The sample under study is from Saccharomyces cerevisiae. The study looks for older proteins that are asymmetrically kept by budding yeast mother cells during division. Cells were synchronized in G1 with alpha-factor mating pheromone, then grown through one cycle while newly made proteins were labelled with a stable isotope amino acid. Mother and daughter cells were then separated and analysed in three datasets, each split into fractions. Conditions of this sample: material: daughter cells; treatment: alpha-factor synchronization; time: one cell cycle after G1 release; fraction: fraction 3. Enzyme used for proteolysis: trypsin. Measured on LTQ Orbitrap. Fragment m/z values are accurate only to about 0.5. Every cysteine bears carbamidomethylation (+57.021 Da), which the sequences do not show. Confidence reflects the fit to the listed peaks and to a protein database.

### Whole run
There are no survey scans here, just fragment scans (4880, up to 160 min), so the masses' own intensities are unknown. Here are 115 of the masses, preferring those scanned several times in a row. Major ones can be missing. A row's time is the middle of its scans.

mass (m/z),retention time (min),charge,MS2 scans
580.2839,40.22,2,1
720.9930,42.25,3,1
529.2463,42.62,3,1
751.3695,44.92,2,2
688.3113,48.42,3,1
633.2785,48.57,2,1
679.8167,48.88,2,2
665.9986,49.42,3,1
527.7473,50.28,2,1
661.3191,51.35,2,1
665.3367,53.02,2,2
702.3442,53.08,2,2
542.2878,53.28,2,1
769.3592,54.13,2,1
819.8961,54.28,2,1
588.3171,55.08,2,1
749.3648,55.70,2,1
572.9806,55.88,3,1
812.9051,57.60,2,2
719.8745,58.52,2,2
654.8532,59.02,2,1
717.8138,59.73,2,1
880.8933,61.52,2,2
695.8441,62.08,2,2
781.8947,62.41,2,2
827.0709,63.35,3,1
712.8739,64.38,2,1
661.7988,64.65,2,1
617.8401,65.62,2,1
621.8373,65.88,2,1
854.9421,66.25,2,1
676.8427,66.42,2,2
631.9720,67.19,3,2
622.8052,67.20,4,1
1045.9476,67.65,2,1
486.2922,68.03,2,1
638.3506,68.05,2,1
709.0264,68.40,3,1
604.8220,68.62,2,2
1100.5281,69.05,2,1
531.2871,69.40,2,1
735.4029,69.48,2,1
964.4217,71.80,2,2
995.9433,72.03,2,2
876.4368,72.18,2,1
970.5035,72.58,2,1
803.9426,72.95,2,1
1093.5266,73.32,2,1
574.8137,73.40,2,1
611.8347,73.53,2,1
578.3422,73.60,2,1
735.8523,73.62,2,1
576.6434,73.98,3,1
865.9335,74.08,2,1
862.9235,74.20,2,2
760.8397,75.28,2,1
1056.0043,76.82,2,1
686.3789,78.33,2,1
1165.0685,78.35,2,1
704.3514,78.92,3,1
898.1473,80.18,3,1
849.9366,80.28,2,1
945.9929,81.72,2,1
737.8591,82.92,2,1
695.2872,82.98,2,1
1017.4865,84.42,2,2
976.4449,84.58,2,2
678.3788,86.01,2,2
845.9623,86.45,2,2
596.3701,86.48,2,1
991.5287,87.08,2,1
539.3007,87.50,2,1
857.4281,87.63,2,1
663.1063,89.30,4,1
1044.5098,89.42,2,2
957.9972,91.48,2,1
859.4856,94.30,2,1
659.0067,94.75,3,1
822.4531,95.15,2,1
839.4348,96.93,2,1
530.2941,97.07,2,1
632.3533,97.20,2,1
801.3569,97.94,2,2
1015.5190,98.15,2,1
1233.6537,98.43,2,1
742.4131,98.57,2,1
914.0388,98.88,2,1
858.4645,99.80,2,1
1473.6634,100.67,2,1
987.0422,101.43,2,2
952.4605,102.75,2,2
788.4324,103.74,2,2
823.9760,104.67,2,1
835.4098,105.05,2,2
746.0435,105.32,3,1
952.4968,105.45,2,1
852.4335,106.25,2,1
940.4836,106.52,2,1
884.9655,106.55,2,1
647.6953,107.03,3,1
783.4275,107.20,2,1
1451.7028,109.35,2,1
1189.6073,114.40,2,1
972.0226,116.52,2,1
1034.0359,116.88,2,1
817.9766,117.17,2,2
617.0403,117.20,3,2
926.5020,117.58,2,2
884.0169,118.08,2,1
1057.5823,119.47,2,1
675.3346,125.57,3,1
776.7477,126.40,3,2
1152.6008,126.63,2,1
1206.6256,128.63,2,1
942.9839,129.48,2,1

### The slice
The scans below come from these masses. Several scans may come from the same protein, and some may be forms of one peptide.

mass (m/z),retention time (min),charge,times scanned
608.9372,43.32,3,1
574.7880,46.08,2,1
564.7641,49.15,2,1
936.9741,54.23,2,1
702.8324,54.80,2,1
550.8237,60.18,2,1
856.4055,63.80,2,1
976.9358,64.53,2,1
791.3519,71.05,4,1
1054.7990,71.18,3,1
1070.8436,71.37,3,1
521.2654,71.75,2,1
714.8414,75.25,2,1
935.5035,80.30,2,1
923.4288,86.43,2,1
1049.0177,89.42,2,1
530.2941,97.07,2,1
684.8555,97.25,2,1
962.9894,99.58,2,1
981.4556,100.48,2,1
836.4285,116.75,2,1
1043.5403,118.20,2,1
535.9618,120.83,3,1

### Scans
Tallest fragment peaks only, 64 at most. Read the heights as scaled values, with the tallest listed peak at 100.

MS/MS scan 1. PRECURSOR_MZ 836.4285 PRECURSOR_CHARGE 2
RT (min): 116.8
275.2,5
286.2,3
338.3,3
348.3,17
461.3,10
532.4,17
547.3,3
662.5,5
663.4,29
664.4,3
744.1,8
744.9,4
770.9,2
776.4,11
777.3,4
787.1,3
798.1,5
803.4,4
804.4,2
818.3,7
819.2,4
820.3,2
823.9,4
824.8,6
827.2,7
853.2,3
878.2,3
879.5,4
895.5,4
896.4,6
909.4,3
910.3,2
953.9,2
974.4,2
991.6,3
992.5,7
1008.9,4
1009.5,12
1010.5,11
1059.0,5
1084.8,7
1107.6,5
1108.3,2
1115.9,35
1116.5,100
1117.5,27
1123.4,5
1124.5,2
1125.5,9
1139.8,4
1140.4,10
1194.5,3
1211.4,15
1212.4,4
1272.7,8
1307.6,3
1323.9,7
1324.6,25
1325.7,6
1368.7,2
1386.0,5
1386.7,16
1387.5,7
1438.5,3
Interpreted peaks: 895.5 (y8); 1125.5 (y10 +DD); 1272.7 (y11 +F); 1386.7 (y12 +N); 787.1 (y13²⁺ +W); 286.2 (b2 +VW); 547.3 (b4 +NF); 992.5 (y9-H2O); 1107.6 (y10-H2O); 1368.7 (y12-H2O); 1116.5 (b9-H2O); 1387.5 (y12 13C)
Possible identities:
1. VWNFDDLIMAINSK[Label:13C(6)] - 0.80
2. anything else - 0.20
From: Cell division control protein 24 (CDC24, P11433), if the peptide is right

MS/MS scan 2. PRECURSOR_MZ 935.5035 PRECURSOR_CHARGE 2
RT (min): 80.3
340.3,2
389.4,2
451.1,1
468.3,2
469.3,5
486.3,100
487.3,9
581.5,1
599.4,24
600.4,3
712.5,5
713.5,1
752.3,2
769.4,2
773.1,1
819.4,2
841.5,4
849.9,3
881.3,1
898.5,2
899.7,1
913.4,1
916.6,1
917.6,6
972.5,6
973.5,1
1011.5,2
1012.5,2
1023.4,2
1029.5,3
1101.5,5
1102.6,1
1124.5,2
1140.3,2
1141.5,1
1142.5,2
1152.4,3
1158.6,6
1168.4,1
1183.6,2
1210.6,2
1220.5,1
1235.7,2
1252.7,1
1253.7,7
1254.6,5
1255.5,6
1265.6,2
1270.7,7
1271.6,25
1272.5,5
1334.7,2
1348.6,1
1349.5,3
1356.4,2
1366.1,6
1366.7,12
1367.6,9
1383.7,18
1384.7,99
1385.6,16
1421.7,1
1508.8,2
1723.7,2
Interpreted peaks: 1029.5 (y9); 841.5 (b7); 1142.5 (b10 +TIS); 1383.7 (b12 +IQ); 1723.7 (b15 +KPD); 469.3 (y4-H2O); 1366.7 (b12-NH3); 1367.6 (b12-NH3 13C)
Possible identities:
1. FYSSLDKTISIQKPDK - 0.95
From: Prospore membrane adapter protein SPO71 (SPO71, Q03868)

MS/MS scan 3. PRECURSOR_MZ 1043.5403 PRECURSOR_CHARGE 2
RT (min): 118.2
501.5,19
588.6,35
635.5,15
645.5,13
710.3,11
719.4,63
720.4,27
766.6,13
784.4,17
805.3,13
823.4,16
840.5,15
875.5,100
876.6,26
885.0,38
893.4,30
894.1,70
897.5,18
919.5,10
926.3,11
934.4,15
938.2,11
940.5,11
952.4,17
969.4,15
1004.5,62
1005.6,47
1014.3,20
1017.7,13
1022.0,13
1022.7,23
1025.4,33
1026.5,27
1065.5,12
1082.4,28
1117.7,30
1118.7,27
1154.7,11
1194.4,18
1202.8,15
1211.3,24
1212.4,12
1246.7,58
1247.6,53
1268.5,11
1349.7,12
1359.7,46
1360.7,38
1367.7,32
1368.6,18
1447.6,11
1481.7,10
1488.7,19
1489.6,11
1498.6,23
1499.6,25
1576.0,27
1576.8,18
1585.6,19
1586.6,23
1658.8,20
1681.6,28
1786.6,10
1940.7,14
Interpreted peaks: 501.5 (y4); 588.6 (y5 +S); 719.4 (y6 +M); 875.5 (y8 +GV); 1004.5 (y9 +E); 1117.7 (y10 +I); 1246.7 (y11 +E); 1359.7 (y12 +I); 1488.7 (y13 +E); 1576.0 (y14 +S); 893.4 (y16²⁺ +PL); 840.5 (b8); 969.4 (b9 +E); 1082.4 (b10 +I); 1268.5 (b12 +EG); 1367.7 (b13 +V); 1498.6 (b14 +M); 1585.6 (b15 +S); 710.3 (b7-NH3); 823.4 (b8-NH3); 952.4 (b9-NH3); 1065.5 (b10-NH3); 1194.4 (b11-NH3); 1349.7 (b13-H2O); 1481.7 (b14-NH3); 720.4 (y6 13C); 876.6 (y8 13C); 1005.6 (y9 13C); 1118.7 (y10 13C); 1247.6 (y11 13C); 1360.7 (y12 13C); 1368.6 (b13 13C); 1489.6 (y13 13C); 1499.6 (b14 13C); 1576.8 (y14 13C); 1586.6 (b15 13C)
Possible identities:
1. GNEPLSEIEIEGVMSLLQK - 0.99
From: Nucleoporin NUP60 (NUP60, P39705)

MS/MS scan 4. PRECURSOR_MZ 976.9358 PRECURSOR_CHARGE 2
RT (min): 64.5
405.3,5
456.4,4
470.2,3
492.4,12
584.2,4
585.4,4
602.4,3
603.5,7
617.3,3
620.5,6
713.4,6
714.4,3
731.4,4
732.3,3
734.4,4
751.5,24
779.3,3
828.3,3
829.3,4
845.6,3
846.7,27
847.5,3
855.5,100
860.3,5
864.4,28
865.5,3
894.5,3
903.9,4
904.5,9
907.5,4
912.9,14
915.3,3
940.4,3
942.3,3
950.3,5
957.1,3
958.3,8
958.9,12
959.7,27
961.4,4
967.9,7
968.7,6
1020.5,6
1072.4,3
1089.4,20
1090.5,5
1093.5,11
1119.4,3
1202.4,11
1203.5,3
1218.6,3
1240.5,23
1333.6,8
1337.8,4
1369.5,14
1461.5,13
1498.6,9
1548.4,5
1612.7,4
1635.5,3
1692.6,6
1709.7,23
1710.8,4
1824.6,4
Interpreted peaks: 405.3 (y4); 492.4 (y5 +S); 620.5 (y6 +Q); 751.5 (y7 +M); 864.4 (y8 +I); 1093.5 (y10 +ND); 1240.5 (y11 +F); 1369.5 (y12 +E); 1498.6 (y13 +E); 1612.7 (y14 +N); 1709.7 (y15 +P); 855.5 (y15²⁺); 1824.6 (y16 +D); 912.9 (y16²⁺); 584.2 (b5); 713.4 (b6 +E); 860.3 (b7 +F); 1089.4 (b9 +ND); 1202.4 (b10 +I); 1333.6 (b11 +M); 1461.5 (b12 +Q); 1548.4 (b13 +S); 734.4 (y7-NH3); 961.4 (y9-H2O); 1072.4 (b9-NH3); 967.9 (precursor-H2O²⁺); 714.4 (b6 13C); 865.5 (y8 13C); 1090.5 (b9 13C); 1203.5 (b10 13C); 1710.8 (y15 13C)
Possible identities:
1. KDPNEEFNDIMQSSGNK - 0.99
From: Serine/threonine-protein phosphatase PP-Z1 (PPZ1, P26570)

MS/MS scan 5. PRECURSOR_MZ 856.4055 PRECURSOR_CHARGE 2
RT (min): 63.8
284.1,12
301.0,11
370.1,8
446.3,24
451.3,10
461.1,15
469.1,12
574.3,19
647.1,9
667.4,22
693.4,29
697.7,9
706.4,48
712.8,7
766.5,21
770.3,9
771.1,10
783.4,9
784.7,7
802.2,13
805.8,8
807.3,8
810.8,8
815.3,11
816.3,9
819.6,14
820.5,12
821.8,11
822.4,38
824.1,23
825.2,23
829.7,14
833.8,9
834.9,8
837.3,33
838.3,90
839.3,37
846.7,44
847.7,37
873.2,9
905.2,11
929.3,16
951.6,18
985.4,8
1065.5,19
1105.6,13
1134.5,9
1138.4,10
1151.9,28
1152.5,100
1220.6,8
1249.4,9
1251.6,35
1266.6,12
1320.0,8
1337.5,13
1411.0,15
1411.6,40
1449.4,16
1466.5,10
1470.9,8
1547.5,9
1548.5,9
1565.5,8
Interpreted peaks: 693.4 (y6); 822.4 (y7 +E); 951.6 (y8 +E); 1065.5 (y9 +N); 1152.5 (y10 +S); 1251.6 (y11 +V); 1411.6 (y12 +C); 706.4 (y12²⁺); 301.0 (b2 +WN); 461.1 (b3 +C); 1134.5 (y10-H2O); 284.1 (b2-NH3); 873.2 (b7-NH3)
Possible identities:
1. WNCVSNEELQAEVK[Label:13C(6)] - 0.99
From: Nuclear migration protein NUM1 (NUM1, Q00402)

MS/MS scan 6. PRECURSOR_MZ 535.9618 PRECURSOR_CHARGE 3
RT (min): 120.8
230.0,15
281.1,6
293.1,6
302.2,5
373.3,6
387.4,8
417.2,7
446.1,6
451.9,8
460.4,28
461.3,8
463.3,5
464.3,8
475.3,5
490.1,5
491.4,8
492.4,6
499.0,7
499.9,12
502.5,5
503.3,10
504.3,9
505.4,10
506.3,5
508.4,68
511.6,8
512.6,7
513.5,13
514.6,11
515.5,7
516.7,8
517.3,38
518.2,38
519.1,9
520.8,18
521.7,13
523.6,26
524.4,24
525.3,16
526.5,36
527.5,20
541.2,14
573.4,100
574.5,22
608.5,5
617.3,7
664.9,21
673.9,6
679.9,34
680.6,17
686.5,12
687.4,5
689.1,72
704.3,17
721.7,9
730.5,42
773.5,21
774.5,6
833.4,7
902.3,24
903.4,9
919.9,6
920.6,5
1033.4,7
Interpreted peaks: 373.3 (y3 +LLK); 460.4 (y4 +S); 573.4 (y5 +I); 686.5 (y6 +I); 773.5 (y7 +S); 387.4 (y7²⁺); 689.1 (y12²⁺); 230.0 (b2 +ND); 541.2 (b5 +PTL); 704.3 (b6 +Y); 833.4 (b7 +E); 417.2 (b7²⁺); 1033.4 (b9 +SI); 517.3 (b9²⁺); 617.3 (b11²⁺ +IS); 673.9 (b12²⁺ +L); 730.5 (b13²⁺ +L); 679.9 (y12-H2O²⁺); 508.4 (b9-H2O²⁺); 664.9 (b12-H2O²⁺); 451.9 (y8²⁺ or b8-H2O²⁺); 461.3 (y4 13C); 574.5 (y5 13C); 687.4 (y6 13C); 774.5 (y7 13C)
Possible identities:
1. NDPTLYESIISLLK - 0.99
From: Coatomer subunit gamma (SEC21, P32074)

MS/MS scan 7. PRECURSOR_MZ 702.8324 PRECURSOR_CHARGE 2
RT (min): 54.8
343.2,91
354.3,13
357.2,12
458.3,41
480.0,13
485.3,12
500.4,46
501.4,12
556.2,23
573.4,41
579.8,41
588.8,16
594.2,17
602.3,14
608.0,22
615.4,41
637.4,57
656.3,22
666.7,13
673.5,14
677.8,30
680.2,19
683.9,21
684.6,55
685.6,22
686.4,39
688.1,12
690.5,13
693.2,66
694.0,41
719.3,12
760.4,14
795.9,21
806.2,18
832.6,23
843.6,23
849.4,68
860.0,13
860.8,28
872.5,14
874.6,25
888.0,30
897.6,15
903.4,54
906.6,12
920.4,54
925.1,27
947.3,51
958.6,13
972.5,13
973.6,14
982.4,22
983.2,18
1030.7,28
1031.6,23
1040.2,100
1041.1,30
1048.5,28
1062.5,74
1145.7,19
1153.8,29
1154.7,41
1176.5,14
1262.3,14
Interpreted peaks: 343.2 (y3 +PAR); 458.3 (y4 +D); 573.4 (y5 +D); 686.4 (y6 +I); 849.4 (y7 +Y); 920.4 (y8 +A); 1048.5 (y9 +Q); 1176.5 (y10 +Q); 588.8 (y10²⁺); 637.4 (y11²⁺ +P); 357.2 (b3 +MPQ); 485.3 (b4 +Q); 556.2 (b5 +A); 719.3 (b6 +Y); 947.3 (b8 +ID); 1062.5 (b9 +D)
Possible identities:
1. MPQQAYIDDPAR - 0.99
From: Transcription factor SFP1 (SFP1, P32432)

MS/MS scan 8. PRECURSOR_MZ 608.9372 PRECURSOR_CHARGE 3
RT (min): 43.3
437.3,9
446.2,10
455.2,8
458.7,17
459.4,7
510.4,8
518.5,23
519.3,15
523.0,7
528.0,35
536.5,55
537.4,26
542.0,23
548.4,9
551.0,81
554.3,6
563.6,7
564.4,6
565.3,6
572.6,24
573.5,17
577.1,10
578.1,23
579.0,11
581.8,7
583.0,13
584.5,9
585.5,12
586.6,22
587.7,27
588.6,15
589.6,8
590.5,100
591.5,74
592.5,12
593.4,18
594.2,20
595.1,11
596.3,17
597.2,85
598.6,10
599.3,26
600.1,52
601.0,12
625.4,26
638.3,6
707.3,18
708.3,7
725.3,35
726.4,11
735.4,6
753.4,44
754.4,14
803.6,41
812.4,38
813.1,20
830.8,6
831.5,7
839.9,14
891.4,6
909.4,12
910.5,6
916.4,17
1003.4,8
Interpreted peaks: 510.4 (y4); 625.4 (y5 +D); 753.4 (y6 +Q); 916.4 (y7 +Y); 1003.4 (y8 +S); 551.0 (y9²⁺ +P); 594.2 (y10²⁺ +S); 812.4 (y14²⁺); 638.3 (b6); 725.3 (b7 +S); 909.4 (b9 +PS); 455.2 (b9²⁺); 735.4 (y6-H2O); 891.4 (b9-H2O); 726.4 (b7 13C); 754.4 (y6 13C); 910.5 (b9 13C)
Possible identities:
1. SNPHDSSPSYQDDLEK[Label:13C(6)] - 0.99
From: Epsin-2 (ENT2, Q05785)

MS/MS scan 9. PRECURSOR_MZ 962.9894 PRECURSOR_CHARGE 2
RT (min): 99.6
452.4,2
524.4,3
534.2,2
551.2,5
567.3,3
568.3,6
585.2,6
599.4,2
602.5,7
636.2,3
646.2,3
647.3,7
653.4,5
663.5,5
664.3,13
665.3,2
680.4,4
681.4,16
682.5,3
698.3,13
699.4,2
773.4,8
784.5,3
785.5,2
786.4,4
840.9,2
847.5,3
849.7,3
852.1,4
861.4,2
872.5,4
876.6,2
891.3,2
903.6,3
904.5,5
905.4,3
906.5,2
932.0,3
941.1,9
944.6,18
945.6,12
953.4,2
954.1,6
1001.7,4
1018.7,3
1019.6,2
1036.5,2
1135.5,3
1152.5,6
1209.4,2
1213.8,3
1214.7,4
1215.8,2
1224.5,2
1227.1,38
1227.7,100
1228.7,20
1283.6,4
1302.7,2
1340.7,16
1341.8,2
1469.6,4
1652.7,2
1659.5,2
Interpreted peaks: 452.4 (y3 +WLK[Label:13C(6)]); 599.4 (y4 +F); 773.4 (y6 +SS); 872.5 (y7 +V); 1001.7 (y8 +E); 1227.7 (y10 +PE); 1340.7 (y11 +I); 1469.6 (y12 +E); 585.2 (b5); 698.3 (b6 +I); 1152.5 (b10); 567.3 (b5-H2O); 568.3 (b5-NH3); 680.4 (b6-H2O); 681.4 (b6-NH3); 1036.5 (b9-NH3); 1135.5 (b10-NH3); 954.1 (precursor-H2O²⁺); 682.5 (b6-NH3 13C); 699.4 (b6 13C); 1228.7 (y10 13C); 1341.8 (y11 13C)
Possible identities:
1. INNNEIPEEVSSFWLK[Label:13C(6)] - 0.99
From: Probable GTPase-activating protein GYL1 (GYL1, Q04322)

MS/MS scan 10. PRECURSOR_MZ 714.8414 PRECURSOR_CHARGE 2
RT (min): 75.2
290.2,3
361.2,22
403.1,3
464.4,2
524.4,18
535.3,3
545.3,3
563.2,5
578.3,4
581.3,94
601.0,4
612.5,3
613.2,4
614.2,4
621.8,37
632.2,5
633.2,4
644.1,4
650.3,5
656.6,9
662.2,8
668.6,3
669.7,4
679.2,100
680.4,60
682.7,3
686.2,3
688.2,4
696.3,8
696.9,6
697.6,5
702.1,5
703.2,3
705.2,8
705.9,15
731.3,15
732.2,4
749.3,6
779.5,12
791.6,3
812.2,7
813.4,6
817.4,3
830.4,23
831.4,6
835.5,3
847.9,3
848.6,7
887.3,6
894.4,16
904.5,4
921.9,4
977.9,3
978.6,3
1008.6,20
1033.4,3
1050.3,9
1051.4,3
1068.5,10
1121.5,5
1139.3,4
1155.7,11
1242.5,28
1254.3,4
Interpreted peaks: 290.2 (y2 +DR); 361.2 (y3 +A); 524.4 (y4 +Y); 581.3 (y5 +G); 680.4 (y6 +V); 779.5 (y7 +V); 894.4 (y8 +D); 1008.6 (y9 +N); 1155.7 (y10 +F); 1242.5 (y11 +S); 621.8 (y11²⁺); 535.3 (b5); 650.3 (b6 +D); 749.3 (b7 +V); 848.6 (b8 +V); 1068.5 (b10 +GY); 563.2 (y5-H2O); 403.1 (b4-H2O); 632.2 (b6-H2O); 731.3 (b7-H2O); 830.4 (b8-H2O); 1121.5 (b11-H2O); 705.9 (precursor-H2O²⁺)
Possible identities:
1. SVSFNDVVGYADR - 0.99
From: Bud site selection protein 14 (BUD14, P27637)

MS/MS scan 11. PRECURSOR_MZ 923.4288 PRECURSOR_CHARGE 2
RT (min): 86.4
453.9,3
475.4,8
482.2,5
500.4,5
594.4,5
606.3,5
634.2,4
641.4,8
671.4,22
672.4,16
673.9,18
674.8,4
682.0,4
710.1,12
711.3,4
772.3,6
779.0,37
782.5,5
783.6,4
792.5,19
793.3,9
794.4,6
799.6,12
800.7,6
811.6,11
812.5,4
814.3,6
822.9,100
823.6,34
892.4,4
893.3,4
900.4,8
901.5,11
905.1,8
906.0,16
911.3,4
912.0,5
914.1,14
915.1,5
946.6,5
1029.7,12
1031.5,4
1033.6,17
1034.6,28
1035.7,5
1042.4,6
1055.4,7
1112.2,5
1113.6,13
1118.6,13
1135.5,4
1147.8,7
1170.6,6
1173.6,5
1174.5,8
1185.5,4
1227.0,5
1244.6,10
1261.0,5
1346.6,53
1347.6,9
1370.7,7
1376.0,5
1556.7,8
Interpreted peaks: 594.4 (y5); 1031.5 (y9); 1118.6 (y10 +S); 1346.6 (y12 +PM); 673.9 (y12²⁺); 1556.7 (y14 +PL); 779.0 (y14²⁺); 500.4 (b4); 901.5 (y8-NH3); 482.2 (b4-H2O); 710.1 (b6-H2O); 900.4 (y8-H2O or a8); 1347.6 (y12 13C)
Possible identities:
1. ECPLPMSLPNINSDMK - 0.90
From: DNA polymerase alpha-binding protein (CTF4, Q01454)

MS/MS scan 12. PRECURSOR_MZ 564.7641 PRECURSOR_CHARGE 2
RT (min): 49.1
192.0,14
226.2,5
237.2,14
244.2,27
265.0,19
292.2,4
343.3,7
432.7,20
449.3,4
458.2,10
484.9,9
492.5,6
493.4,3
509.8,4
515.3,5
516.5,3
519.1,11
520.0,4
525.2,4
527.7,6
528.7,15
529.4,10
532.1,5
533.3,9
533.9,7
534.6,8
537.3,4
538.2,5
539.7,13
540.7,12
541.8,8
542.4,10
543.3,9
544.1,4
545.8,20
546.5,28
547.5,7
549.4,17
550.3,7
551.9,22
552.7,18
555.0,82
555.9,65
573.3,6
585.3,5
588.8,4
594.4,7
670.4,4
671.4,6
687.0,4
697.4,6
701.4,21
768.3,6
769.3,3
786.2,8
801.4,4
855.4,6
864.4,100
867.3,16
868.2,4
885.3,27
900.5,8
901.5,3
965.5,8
Interpreted peaks: 244.2 (y2 +PK); 343.3 (y3 +V); 458.2 (y4 +D); 573.3 (y5 +D); 701.4 (y6 +Q); 864.4 (y7 +Y); 432.7 (y7²⁺); 965.5 (y8 +T); 265.0 (b2 +YT); 671.4 (b5 +YQD); 786.2 (b6 +D); 885.3 (b7 +V); 226.2 (y2-H2O); 538.2 (b4-H2O); 768.3 (b6-H2O); 867.3 (b7-H2O)
Possible identities:
1. YTYQDDVPK - 0.99
From: Homoaconitase, mitochondrial (LYS4, P49367)

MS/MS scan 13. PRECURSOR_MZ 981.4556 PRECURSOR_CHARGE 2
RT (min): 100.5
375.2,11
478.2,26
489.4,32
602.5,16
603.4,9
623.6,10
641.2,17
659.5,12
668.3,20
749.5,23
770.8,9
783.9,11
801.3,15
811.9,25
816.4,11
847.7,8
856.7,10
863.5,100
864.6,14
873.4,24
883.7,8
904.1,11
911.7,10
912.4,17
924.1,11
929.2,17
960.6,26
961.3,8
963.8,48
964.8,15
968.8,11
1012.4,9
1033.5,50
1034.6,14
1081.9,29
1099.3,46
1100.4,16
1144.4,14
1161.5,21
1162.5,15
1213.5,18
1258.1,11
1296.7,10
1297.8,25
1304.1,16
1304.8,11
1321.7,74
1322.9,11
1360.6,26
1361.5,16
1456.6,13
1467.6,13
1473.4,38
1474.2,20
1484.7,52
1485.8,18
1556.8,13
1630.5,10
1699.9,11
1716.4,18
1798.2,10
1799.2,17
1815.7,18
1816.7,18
Interpreted peaks: 375.2 (y3 +EVK); 489.4 (y4 +N); 602.5 (y5 +I); 749.5 (y6 +F); 863.5 (y7 +N); 1033.5 (y9 +GI); 1161.5 (y10 +Q); 1321.7 (y11 +C); 1484.7 (y12 +Y); 816.4 (y13²⁺ +F); 873.4 (y14²⁺ +N); 924.1 (y15²⁺ +T); 478.2 (b4); 641.2 (b5 +Y); 801.3 (b6 +C); 929.2 (b7 +Q); 1099.3 (b9 +GI); 1213.5 (b10 +N); 1360.6 (b11 +F); 1473.4 (b12 +I); 1815.7 (b15 +NEV); 1467.6 (y12-NH3); 912.4 (b7-NH3); 1456.6 (b12-NH3); 864.6 (y7 13C); 1034.6 (y9 13C); 1100.4 (b9 13C); 1162.5 (y10 13C); 1322.9 (y11 13C); 1361.5 (b11 13C); 1485.8 (y12 13C); 1816.7 (b15 13C)
Possible identities:
1. DTNFYCQGINFINEVK - 0.99
From: Serine/threonine-protein phosphatase 2A activator 1 (RRD1, P40454)

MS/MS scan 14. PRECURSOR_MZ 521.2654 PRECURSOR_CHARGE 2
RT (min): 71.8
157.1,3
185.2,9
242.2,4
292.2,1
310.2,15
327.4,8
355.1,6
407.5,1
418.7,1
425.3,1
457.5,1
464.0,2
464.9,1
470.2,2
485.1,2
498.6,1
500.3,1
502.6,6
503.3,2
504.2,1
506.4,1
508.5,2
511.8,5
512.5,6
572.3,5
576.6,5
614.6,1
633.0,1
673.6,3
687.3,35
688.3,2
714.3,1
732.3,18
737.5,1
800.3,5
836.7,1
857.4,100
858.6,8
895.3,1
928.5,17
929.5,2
Interpreted peaks: 310.2 (y2 +YK); 572.3 (y4 +FD); 687.3 (y5 +D); 800.3 (y6 +I); 857.4 (y7 +G); 928.5 (y8 +A); 185.2 (b2 +IA); 242.2 (b3 +G); 355.1 (b4 +I); 470.2 (b5 +D); 732.3 (b7 +FD); 157.1 (a2); 327.4 (a4); 512.5 (precursor-H2O²⁺); 688.3 (y5 13C); 858.6 (y7 13C); 929.5 (y8 13C)
Possible identities:
1. IAGIDFDYK - 0.99
From: Rho-GTPase-activating protein RGD2 (RGD2, P43556)

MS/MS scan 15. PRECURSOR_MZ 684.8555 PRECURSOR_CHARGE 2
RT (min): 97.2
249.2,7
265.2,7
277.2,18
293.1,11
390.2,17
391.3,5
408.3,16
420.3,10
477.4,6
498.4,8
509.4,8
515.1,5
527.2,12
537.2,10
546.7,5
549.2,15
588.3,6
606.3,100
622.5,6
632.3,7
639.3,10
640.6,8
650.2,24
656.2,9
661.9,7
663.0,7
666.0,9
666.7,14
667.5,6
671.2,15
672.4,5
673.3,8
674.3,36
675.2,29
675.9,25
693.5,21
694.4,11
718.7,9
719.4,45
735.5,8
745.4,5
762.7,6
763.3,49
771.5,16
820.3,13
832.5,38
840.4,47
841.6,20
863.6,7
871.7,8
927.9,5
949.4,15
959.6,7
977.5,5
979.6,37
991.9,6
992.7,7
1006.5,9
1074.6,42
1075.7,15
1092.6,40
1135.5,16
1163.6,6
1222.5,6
Interpreted peaks: 420.3 (y4); 549.2 (y5 +E); 606.3 (y6 +G); 719.4 (y7 +L); 832.5 (y8 +L); 979.6 (y9 +F); 1092.6 (y10 +L); 546.7 (y10²⁺); 277.2 (b2 +FE); 390.2 (b3 +L); 537.2 (b4 +F); 650.2 (b5 +L); 763.3 (b6 +L); 820.3 (b7 +G); 949.4 (b8 +E); 1006.5 (b9 +G); 1135.5 (b10 +E); 1222.5 (b11 +S); 588.3 (y6-H2O); 632.3 (b5-H2O); 745.4 (b6-H2O); 249.2 (a2); 509.4 (a4); 622.5 (a5); 735.5 (a6); 675.9 (precursor-H2O²⁺); 391.3 (b3 13C)
Possible identities:
1. FELFLLGEGESK - 0.99
From: DNA-directed RNA polymerase II subunit RPB11 (RPB11, P38902)

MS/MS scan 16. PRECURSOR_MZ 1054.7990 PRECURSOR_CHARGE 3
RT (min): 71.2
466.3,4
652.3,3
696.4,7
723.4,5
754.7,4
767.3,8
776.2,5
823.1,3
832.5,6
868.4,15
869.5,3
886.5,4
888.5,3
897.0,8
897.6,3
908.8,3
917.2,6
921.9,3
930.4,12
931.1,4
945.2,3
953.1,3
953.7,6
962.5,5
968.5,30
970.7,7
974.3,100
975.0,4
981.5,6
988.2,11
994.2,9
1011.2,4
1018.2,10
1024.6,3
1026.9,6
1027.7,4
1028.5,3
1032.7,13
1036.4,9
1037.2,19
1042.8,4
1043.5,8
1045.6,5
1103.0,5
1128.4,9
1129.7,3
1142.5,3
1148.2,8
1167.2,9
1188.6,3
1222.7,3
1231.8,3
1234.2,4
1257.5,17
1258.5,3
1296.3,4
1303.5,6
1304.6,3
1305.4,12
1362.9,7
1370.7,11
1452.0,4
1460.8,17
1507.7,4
Interpreted peaks: 696.4 (y5); 767.3 (y6 +A); 868.4 (y7 +T); 981.5 (y8 +I); 1128.4 (y9 +F); 1257.5 (y10 +E); 1370.7 (y11 +I); 1507.7 (y12 +H); 930.4 (y15²⁺ +TNH); 988.2 (y16²⁺ +D); 1103.0 (y18²⁺ +DD); 1167.2 (y19²⁺ +K); 1231.8 (y20²⁺ +E); 1460.8 (y24²⁺); 974.3 (y24³⁺); 1188.6 (b10); 1303.5 (b11 +D); 652.3 (b11²⁺); 897.0 (b15²⁺); 953.7 (b16²⁺ +I); 1018.2 (b17²⁺ +E); 1148.2 (b19²⁺ +FI); 1234.2 (b21²⁺ +TA); 1036.4 (y17-H2O²⁺); 968.5 (y24-H2O³⁺ or y24-NH3³⁺); 1305.4 (y21²⁺ or b22-H2O²⁺); 869.5 (y7 13C); 1258.5 (y10 13C); 1304.6 (b11 13C)
Possible identities:
1. LEPVDFEKDDDTNHHIEFITACSNCR - 0.99
From: Ubiquitin-activating enzyme E1 1 (UBA1, P22515)

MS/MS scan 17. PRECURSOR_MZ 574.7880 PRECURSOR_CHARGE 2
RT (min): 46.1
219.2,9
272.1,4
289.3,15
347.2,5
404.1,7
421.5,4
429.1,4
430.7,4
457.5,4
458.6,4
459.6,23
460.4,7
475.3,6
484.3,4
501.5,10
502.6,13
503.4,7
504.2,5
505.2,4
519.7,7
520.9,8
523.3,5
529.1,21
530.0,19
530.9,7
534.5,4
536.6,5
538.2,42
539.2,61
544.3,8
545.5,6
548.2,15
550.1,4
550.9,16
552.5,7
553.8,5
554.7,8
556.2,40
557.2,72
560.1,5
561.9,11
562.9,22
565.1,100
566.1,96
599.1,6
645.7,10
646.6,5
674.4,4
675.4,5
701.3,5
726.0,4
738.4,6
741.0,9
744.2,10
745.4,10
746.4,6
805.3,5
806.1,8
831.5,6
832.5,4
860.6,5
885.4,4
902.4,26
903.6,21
Interpreted peaks: 289.3 (y2 +NR); 404.1 (y3 +D); 475.3 (y4 +A); 831.5 (y8); 902.4 (y9 +A); 501.5 (y10²⁺ +V); 674.4 (b7); 745.4 (b8 +A); 860.6 (b9 +D); 272.1 (y2-NH3); 885.4 (y9-NH3); 219.2 (a2); 347.2 (a4); 557.2 (b6-H2O or y5-NH3); 746.4 (b8 13C)
Possible identities:
1. FVAGEAVADNR - 0.99
From: MAU2 chromatid cohesion factor homolog (SCC4, P40090)

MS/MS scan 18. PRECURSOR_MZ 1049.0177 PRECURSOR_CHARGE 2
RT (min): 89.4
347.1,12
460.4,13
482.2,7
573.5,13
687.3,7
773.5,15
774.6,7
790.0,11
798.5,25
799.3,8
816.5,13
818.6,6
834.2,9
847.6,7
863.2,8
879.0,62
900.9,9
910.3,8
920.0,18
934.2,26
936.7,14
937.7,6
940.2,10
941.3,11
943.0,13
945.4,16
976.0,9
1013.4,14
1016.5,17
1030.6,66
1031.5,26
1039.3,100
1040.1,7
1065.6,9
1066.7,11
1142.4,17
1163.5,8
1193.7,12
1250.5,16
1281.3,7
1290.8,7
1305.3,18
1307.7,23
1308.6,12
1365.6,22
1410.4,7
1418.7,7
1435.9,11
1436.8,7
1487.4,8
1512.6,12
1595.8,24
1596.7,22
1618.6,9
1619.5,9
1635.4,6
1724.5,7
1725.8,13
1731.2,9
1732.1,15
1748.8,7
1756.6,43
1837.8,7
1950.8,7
Interpreted peaks: 687.3 (y6); 816.5 (y7 +E); 945.4 (y8 +E); 1016.5 (y9 +A); 1163.5 (y10 +F); 1250.5 (y11 +S); 1365.6 (y12 +D); 1512.6 (y13 +F); 1756.6 (y15 +PF); 879.0 (y15²⁺); 943.0 (y16²⁺ +Q); 847.6 (b7); 1837.8 (b16); 1950.8 (b17 +I); 798.5 (y7-H2O); 573.5 (y10-H2O²⁺); 934.2 (b8 or y16-H2O²⁺)
Possible identities:
1. IVQPFFDSFAEEQNANIK - 0.99
From: tRNA (guanosine(18)-2'-O)-methyltransferase (TRM3, Q07527)

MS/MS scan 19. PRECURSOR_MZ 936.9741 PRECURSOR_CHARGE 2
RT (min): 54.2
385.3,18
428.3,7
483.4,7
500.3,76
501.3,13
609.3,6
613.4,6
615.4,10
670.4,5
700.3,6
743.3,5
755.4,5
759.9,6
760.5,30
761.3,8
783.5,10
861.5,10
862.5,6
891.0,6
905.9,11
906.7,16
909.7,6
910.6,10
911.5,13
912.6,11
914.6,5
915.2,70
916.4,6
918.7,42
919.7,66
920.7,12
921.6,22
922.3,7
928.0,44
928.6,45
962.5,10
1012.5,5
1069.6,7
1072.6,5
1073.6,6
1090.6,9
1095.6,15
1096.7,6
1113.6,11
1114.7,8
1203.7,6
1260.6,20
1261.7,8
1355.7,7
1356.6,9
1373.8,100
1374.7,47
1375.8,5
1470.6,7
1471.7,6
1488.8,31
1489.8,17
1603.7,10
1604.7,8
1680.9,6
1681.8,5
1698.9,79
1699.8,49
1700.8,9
Interpreted peaks: 760.5 (y7); 861.5 (y8 +T); 962.5 (y9 +T); 1090.6 (y10 +Q); 1203.7 (y11 +L); 1260.6 (y12 +G); 1373.8 (y13 +L); 1488.8 (y14 +D); 1603.7 (y15 +D); 385.3 (b3 +LRD); 500.3 (b4 +D); 613.4 (b5 +L); 670.4 (b6 +G); 783.5 (b7 +L); 911.5 (b8 +Q); 1012.5 (b9 +T); 1113.6 (b10 +T); 1698.9 (b16); 743.3 (y7-NH3); 1072.6 (y10-H2O); 1073.6 (y10-NH3); 1355.7 (y13-H2O); 1356.6 (y13-NH3); 1470.6 (y14-H2O); 1095.6 (b10-H2O); 1680.9 (b16-H2O); 755.4 (a7); 928.0 (precursor-H2O²⁺); 501.3 (b4 13C); 761.3 (y7 13C); 862.5 (y8 13C); 1114.7 (b10 13C); 1261.7 (y12 13C); 1374.7 (y13 13C); 1489.8 (y14 13C); 1604.7 (y15 13C); 1699.8 (b16 13C)
Possible identities:
1. LRDDLGLQTTPSQASDR - 0.99
From: Inclusion body clearance protein IML2 (IML2, P47031)

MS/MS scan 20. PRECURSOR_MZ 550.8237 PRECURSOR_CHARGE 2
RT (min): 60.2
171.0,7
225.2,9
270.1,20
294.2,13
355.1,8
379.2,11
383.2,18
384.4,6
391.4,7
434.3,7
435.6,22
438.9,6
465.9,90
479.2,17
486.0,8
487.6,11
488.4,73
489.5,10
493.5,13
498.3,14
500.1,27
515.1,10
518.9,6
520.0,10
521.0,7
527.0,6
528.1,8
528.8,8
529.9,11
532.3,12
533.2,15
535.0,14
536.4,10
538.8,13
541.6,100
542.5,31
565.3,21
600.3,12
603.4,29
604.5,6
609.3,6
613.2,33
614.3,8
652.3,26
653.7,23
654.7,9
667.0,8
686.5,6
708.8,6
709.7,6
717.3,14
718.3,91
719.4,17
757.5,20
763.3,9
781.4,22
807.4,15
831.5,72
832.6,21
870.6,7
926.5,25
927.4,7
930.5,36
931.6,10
Interpreted peaks: 294.2 (y2 +LR[Label:13C(6)]); 391.4 (y3 +P); 488.4 (y4 +P); 603.4 (y5 +D); 718.3 (y6 +D); 831.5 (y7 +I); 930.5 (y8 +V); 465.9 (y8²⁺); 171.0 (b2 +AV); 270.1 (b3 +V); 383.2 (b4 +I); 498.3 (b5 +D); 613.2 (b6 +D); 807.4 (b8 +PP); 541.6 (precursor-H2O²⁺); 489.5 (y4 13C); 604.5 (y5 13C); 614.3 (b6 13C); 719.4 (y6 13C); 832.6 (y7 13C); 931.6 (y8 13C)
Possible identities:
1. AVVIDDPPLR[Label:13C(6)] - 0.99
From: Actin-related protein 5 (ARP5, P53946)

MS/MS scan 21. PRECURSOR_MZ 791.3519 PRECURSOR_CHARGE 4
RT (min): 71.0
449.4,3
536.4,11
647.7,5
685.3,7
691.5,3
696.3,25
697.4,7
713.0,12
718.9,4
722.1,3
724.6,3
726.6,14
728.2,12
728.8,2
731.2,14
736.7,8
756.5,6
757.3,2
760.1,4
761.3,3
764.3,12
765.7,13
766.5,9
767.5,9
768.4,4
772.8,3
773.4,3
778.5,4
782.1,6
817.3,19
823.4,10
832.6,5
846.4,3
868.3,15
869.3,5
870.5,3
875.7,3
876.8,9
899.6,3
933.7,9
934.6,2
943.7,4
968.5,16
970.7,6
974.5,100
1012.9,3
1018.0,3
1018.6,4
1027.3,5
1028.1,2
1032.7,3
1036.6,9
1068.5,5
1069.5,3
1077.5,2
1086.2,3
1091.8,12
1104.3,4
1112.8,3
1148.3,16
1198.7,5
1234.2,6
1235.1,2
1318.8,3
The same neutral mass as scan 16, at another charge and at about the same time. The peaks in common include scan 16's b19²⁺, b21²⁺, y5, y7 and y24³⁺.
Interpreted peaks: 449.4 (y3 +NCR); 696.3 (y5 +CS); 868.3 (y7 +TA); 974.5 (y24³⁺); 1091.8 (b18²⁺); 728.2 (b18³⁺); 1148.3 (b19²⁺ +I); 1198.7 (b20²⁺ +T); 1234.2 (b21²⁺ +A); 876.8 (b22³⁺ +C); 1036.6 (y17-H2O²⁺); 536.4 (y4 or b5-H2O); 823.4 (y13²⁺ or b21³⁺); 697.4 (y5 13C); 869.3 (y7 13C)
Possible identities:
1. LEPVDFEKDDDTNHHIEFITACSNCR - 0.99
From: Ubiquitin-activating enzyme E1 1 (UBA1, P22515)

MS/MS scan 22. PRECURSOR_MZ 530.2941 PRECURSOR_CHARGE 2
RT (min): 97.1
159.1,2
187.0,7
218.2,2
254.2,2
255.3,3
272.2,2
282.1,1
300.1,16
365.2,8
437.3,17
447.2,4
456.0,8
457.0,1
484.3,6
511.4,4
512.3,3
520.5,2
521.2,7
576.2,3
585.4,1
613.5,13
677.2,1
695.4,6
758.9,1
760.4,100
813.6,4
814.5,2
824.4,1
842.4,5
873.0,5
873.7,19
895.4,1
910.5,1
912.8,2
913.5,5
Interpreted peaks: 484.3 (y4); 613.5 (y5 +E); 760.4 (y6 +F); 873.7 (y7 +I); 437.3 (y7²⁺); 187.0 (b2 +DA); 300.1 (b3 +I); 447.2 (b4 +F); 576.2 (b5 +E); 159.1 (a2); 272.2 (a3); 521.2 (precursor-H2O²⁺)
Possible identities:
1. DAIFELFAK[Label:13C(6)] - 0.99
From: Nuclear localization sequence-binding protein (NSR1, P27476)

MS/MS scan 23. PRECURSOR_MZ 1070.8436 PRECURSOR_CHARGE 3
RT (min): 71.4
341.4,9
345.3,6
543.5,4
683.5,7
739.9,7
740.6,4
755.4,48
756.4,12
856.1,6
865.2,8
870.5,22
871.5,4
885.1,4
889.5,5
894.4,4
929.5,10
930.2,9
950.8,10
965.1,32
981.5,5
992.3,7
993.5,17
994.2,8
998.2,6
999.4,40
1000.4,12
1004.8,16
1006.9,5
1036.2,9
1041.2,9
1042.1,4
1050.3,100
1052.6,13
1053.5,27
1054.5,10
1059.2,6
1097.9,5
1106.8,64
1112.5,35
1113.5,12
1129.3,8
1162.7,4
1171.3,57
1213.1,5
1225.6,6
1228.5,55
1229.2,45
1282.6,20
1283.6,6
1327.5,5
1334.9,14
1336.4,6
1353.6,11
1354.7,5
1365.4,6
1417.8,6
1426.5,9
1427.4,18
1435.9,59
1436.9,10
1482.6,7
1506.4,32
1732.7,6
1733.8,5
Interpreted peaks: 341.4 (y3 +PPK); 755.4 (y7); 870.5 (y8 +D); 999.4 (y9 +E); 1112.5 (y10 +L); 1225.6 (y11 +I); 1282.6 (y12 +G); 1353.6 (y13 +A); 1482.6 (y14 +E); 1732.7 (y16 +SY); 1213.1 (y22²⁺); 1506.4 (y27²⁺); 1004.8 (y27³⁺); 739.9 (b13²⁺); 865.2 (b15²⁺ +SY); 929.5 (b16²⁺ +E); 965.1 (b17²⁺ +A); 993.5 (b18²⁺ +G); 1050.3 (b19²⁺ +I); 1106.8 (b20²⁺ +L); 1171.3 (b21²⁺ +E); 1334.9 (b24²⁺ +DPD); 1435.9 (b26²⁺ +TT); 981.5 (y9-H2O); 1426.5 (b26-H2O²⁺); 1041.2 (b19-H2O²⁺ or y28-H2O³⁺); 1228.5 (b11 or b22²⁺); 756.4 (y7 13C); 871.5 (y8 13C); 1000.4 (y9 13C); 1113.5 (y10 13C); 1283.6 (y12 13C); 1354.7 (y13 13C); 1733.8 (y16 13C)
Possible identities:
1. AKPWSTDENQAHISYEAGILEDPDTTPPK - 0.99
From: Argininosuccinate synthase (ARG1, P22768)

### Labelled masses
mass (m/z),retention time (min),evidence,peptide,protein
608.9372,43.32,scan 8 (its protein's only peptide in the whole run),SNPHDSSPSYQDDLEK[Label:13C(6)],ENT2 (rests on one peptide)
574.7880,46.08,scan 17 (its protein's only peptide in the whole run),FVAGEAVADNR,SCC4 (rests on one peptide)
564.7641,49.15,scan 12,YTYQDDVPK,LYS4
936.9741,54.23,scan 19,LRDDLGLQTTPSQASDR,IML2
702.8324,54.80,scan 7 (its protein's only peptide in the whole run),MPQQAYIDDPAR,SFP1 (rests on one peptide)
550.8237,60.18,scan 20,AVVIDDPPLR[Label:13C(6)],ARP5
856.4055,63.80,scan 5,WNCVSNEELQAEVK[Label:13C(6)],NUM1
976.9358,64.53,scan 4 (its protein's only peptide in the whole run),KDPNEEFNDIMQSSGNK,PPZ1 (rests on one peptide)
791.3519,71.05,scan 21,LEPVDFEKDDDTNHHIEFITACSNCR,UBA1
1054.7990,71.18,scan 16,LEPVDFEKDDDTNHHIEFITACSNCR,UBA1
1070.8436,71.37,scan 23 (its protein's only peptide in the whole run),AKPWSTDENQAHISYEAGILEDPDTTPPK,ARG1 (rests on one peptide)
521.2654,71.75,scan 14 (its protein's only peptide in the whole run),IAGIDFDYK,RGD2 (rests on one peptide)
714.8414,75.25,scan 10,SVSFNDVVGYADR,BUD14
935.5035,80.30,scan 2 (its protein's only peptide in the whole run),FYSSLDKTISIQKPDK,SPO71 (rests on one peptide)
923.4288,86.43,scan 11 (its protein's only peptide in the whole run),ECPLPMSLPNINSDMK,CTF4 (rests on one peptide)
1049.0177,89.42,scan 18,IVQPFFDSFAEEQNANIK,TRM3
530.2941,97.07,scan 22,DAIFELFAK[Label:13C(6)],NSR1
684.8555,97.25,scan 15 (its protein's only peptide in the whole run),FELFLLGEGESK,RPB11 (rests on one peptide)
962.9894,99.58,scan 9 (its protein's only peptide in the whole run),INNNEIPEEVSSFWLK[Label:13C(6)],GYL1 (rests on one peptide)
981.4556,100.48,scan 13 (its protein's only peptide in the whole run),DTNFYCQGINFINEVK,RRD1 (rests on one peptide)
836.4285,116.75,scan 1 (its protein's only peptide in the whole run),VWNFDDLIMAINSK[Label:13C(6)] (uncertain),"CDC24, if the peptide is right (rests on one peptide)"
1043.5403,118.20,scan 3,GNEPLSEIEIEGVMSLLQK,NUP60
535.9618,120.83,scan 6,NDPTLYESIISLLK,SEC21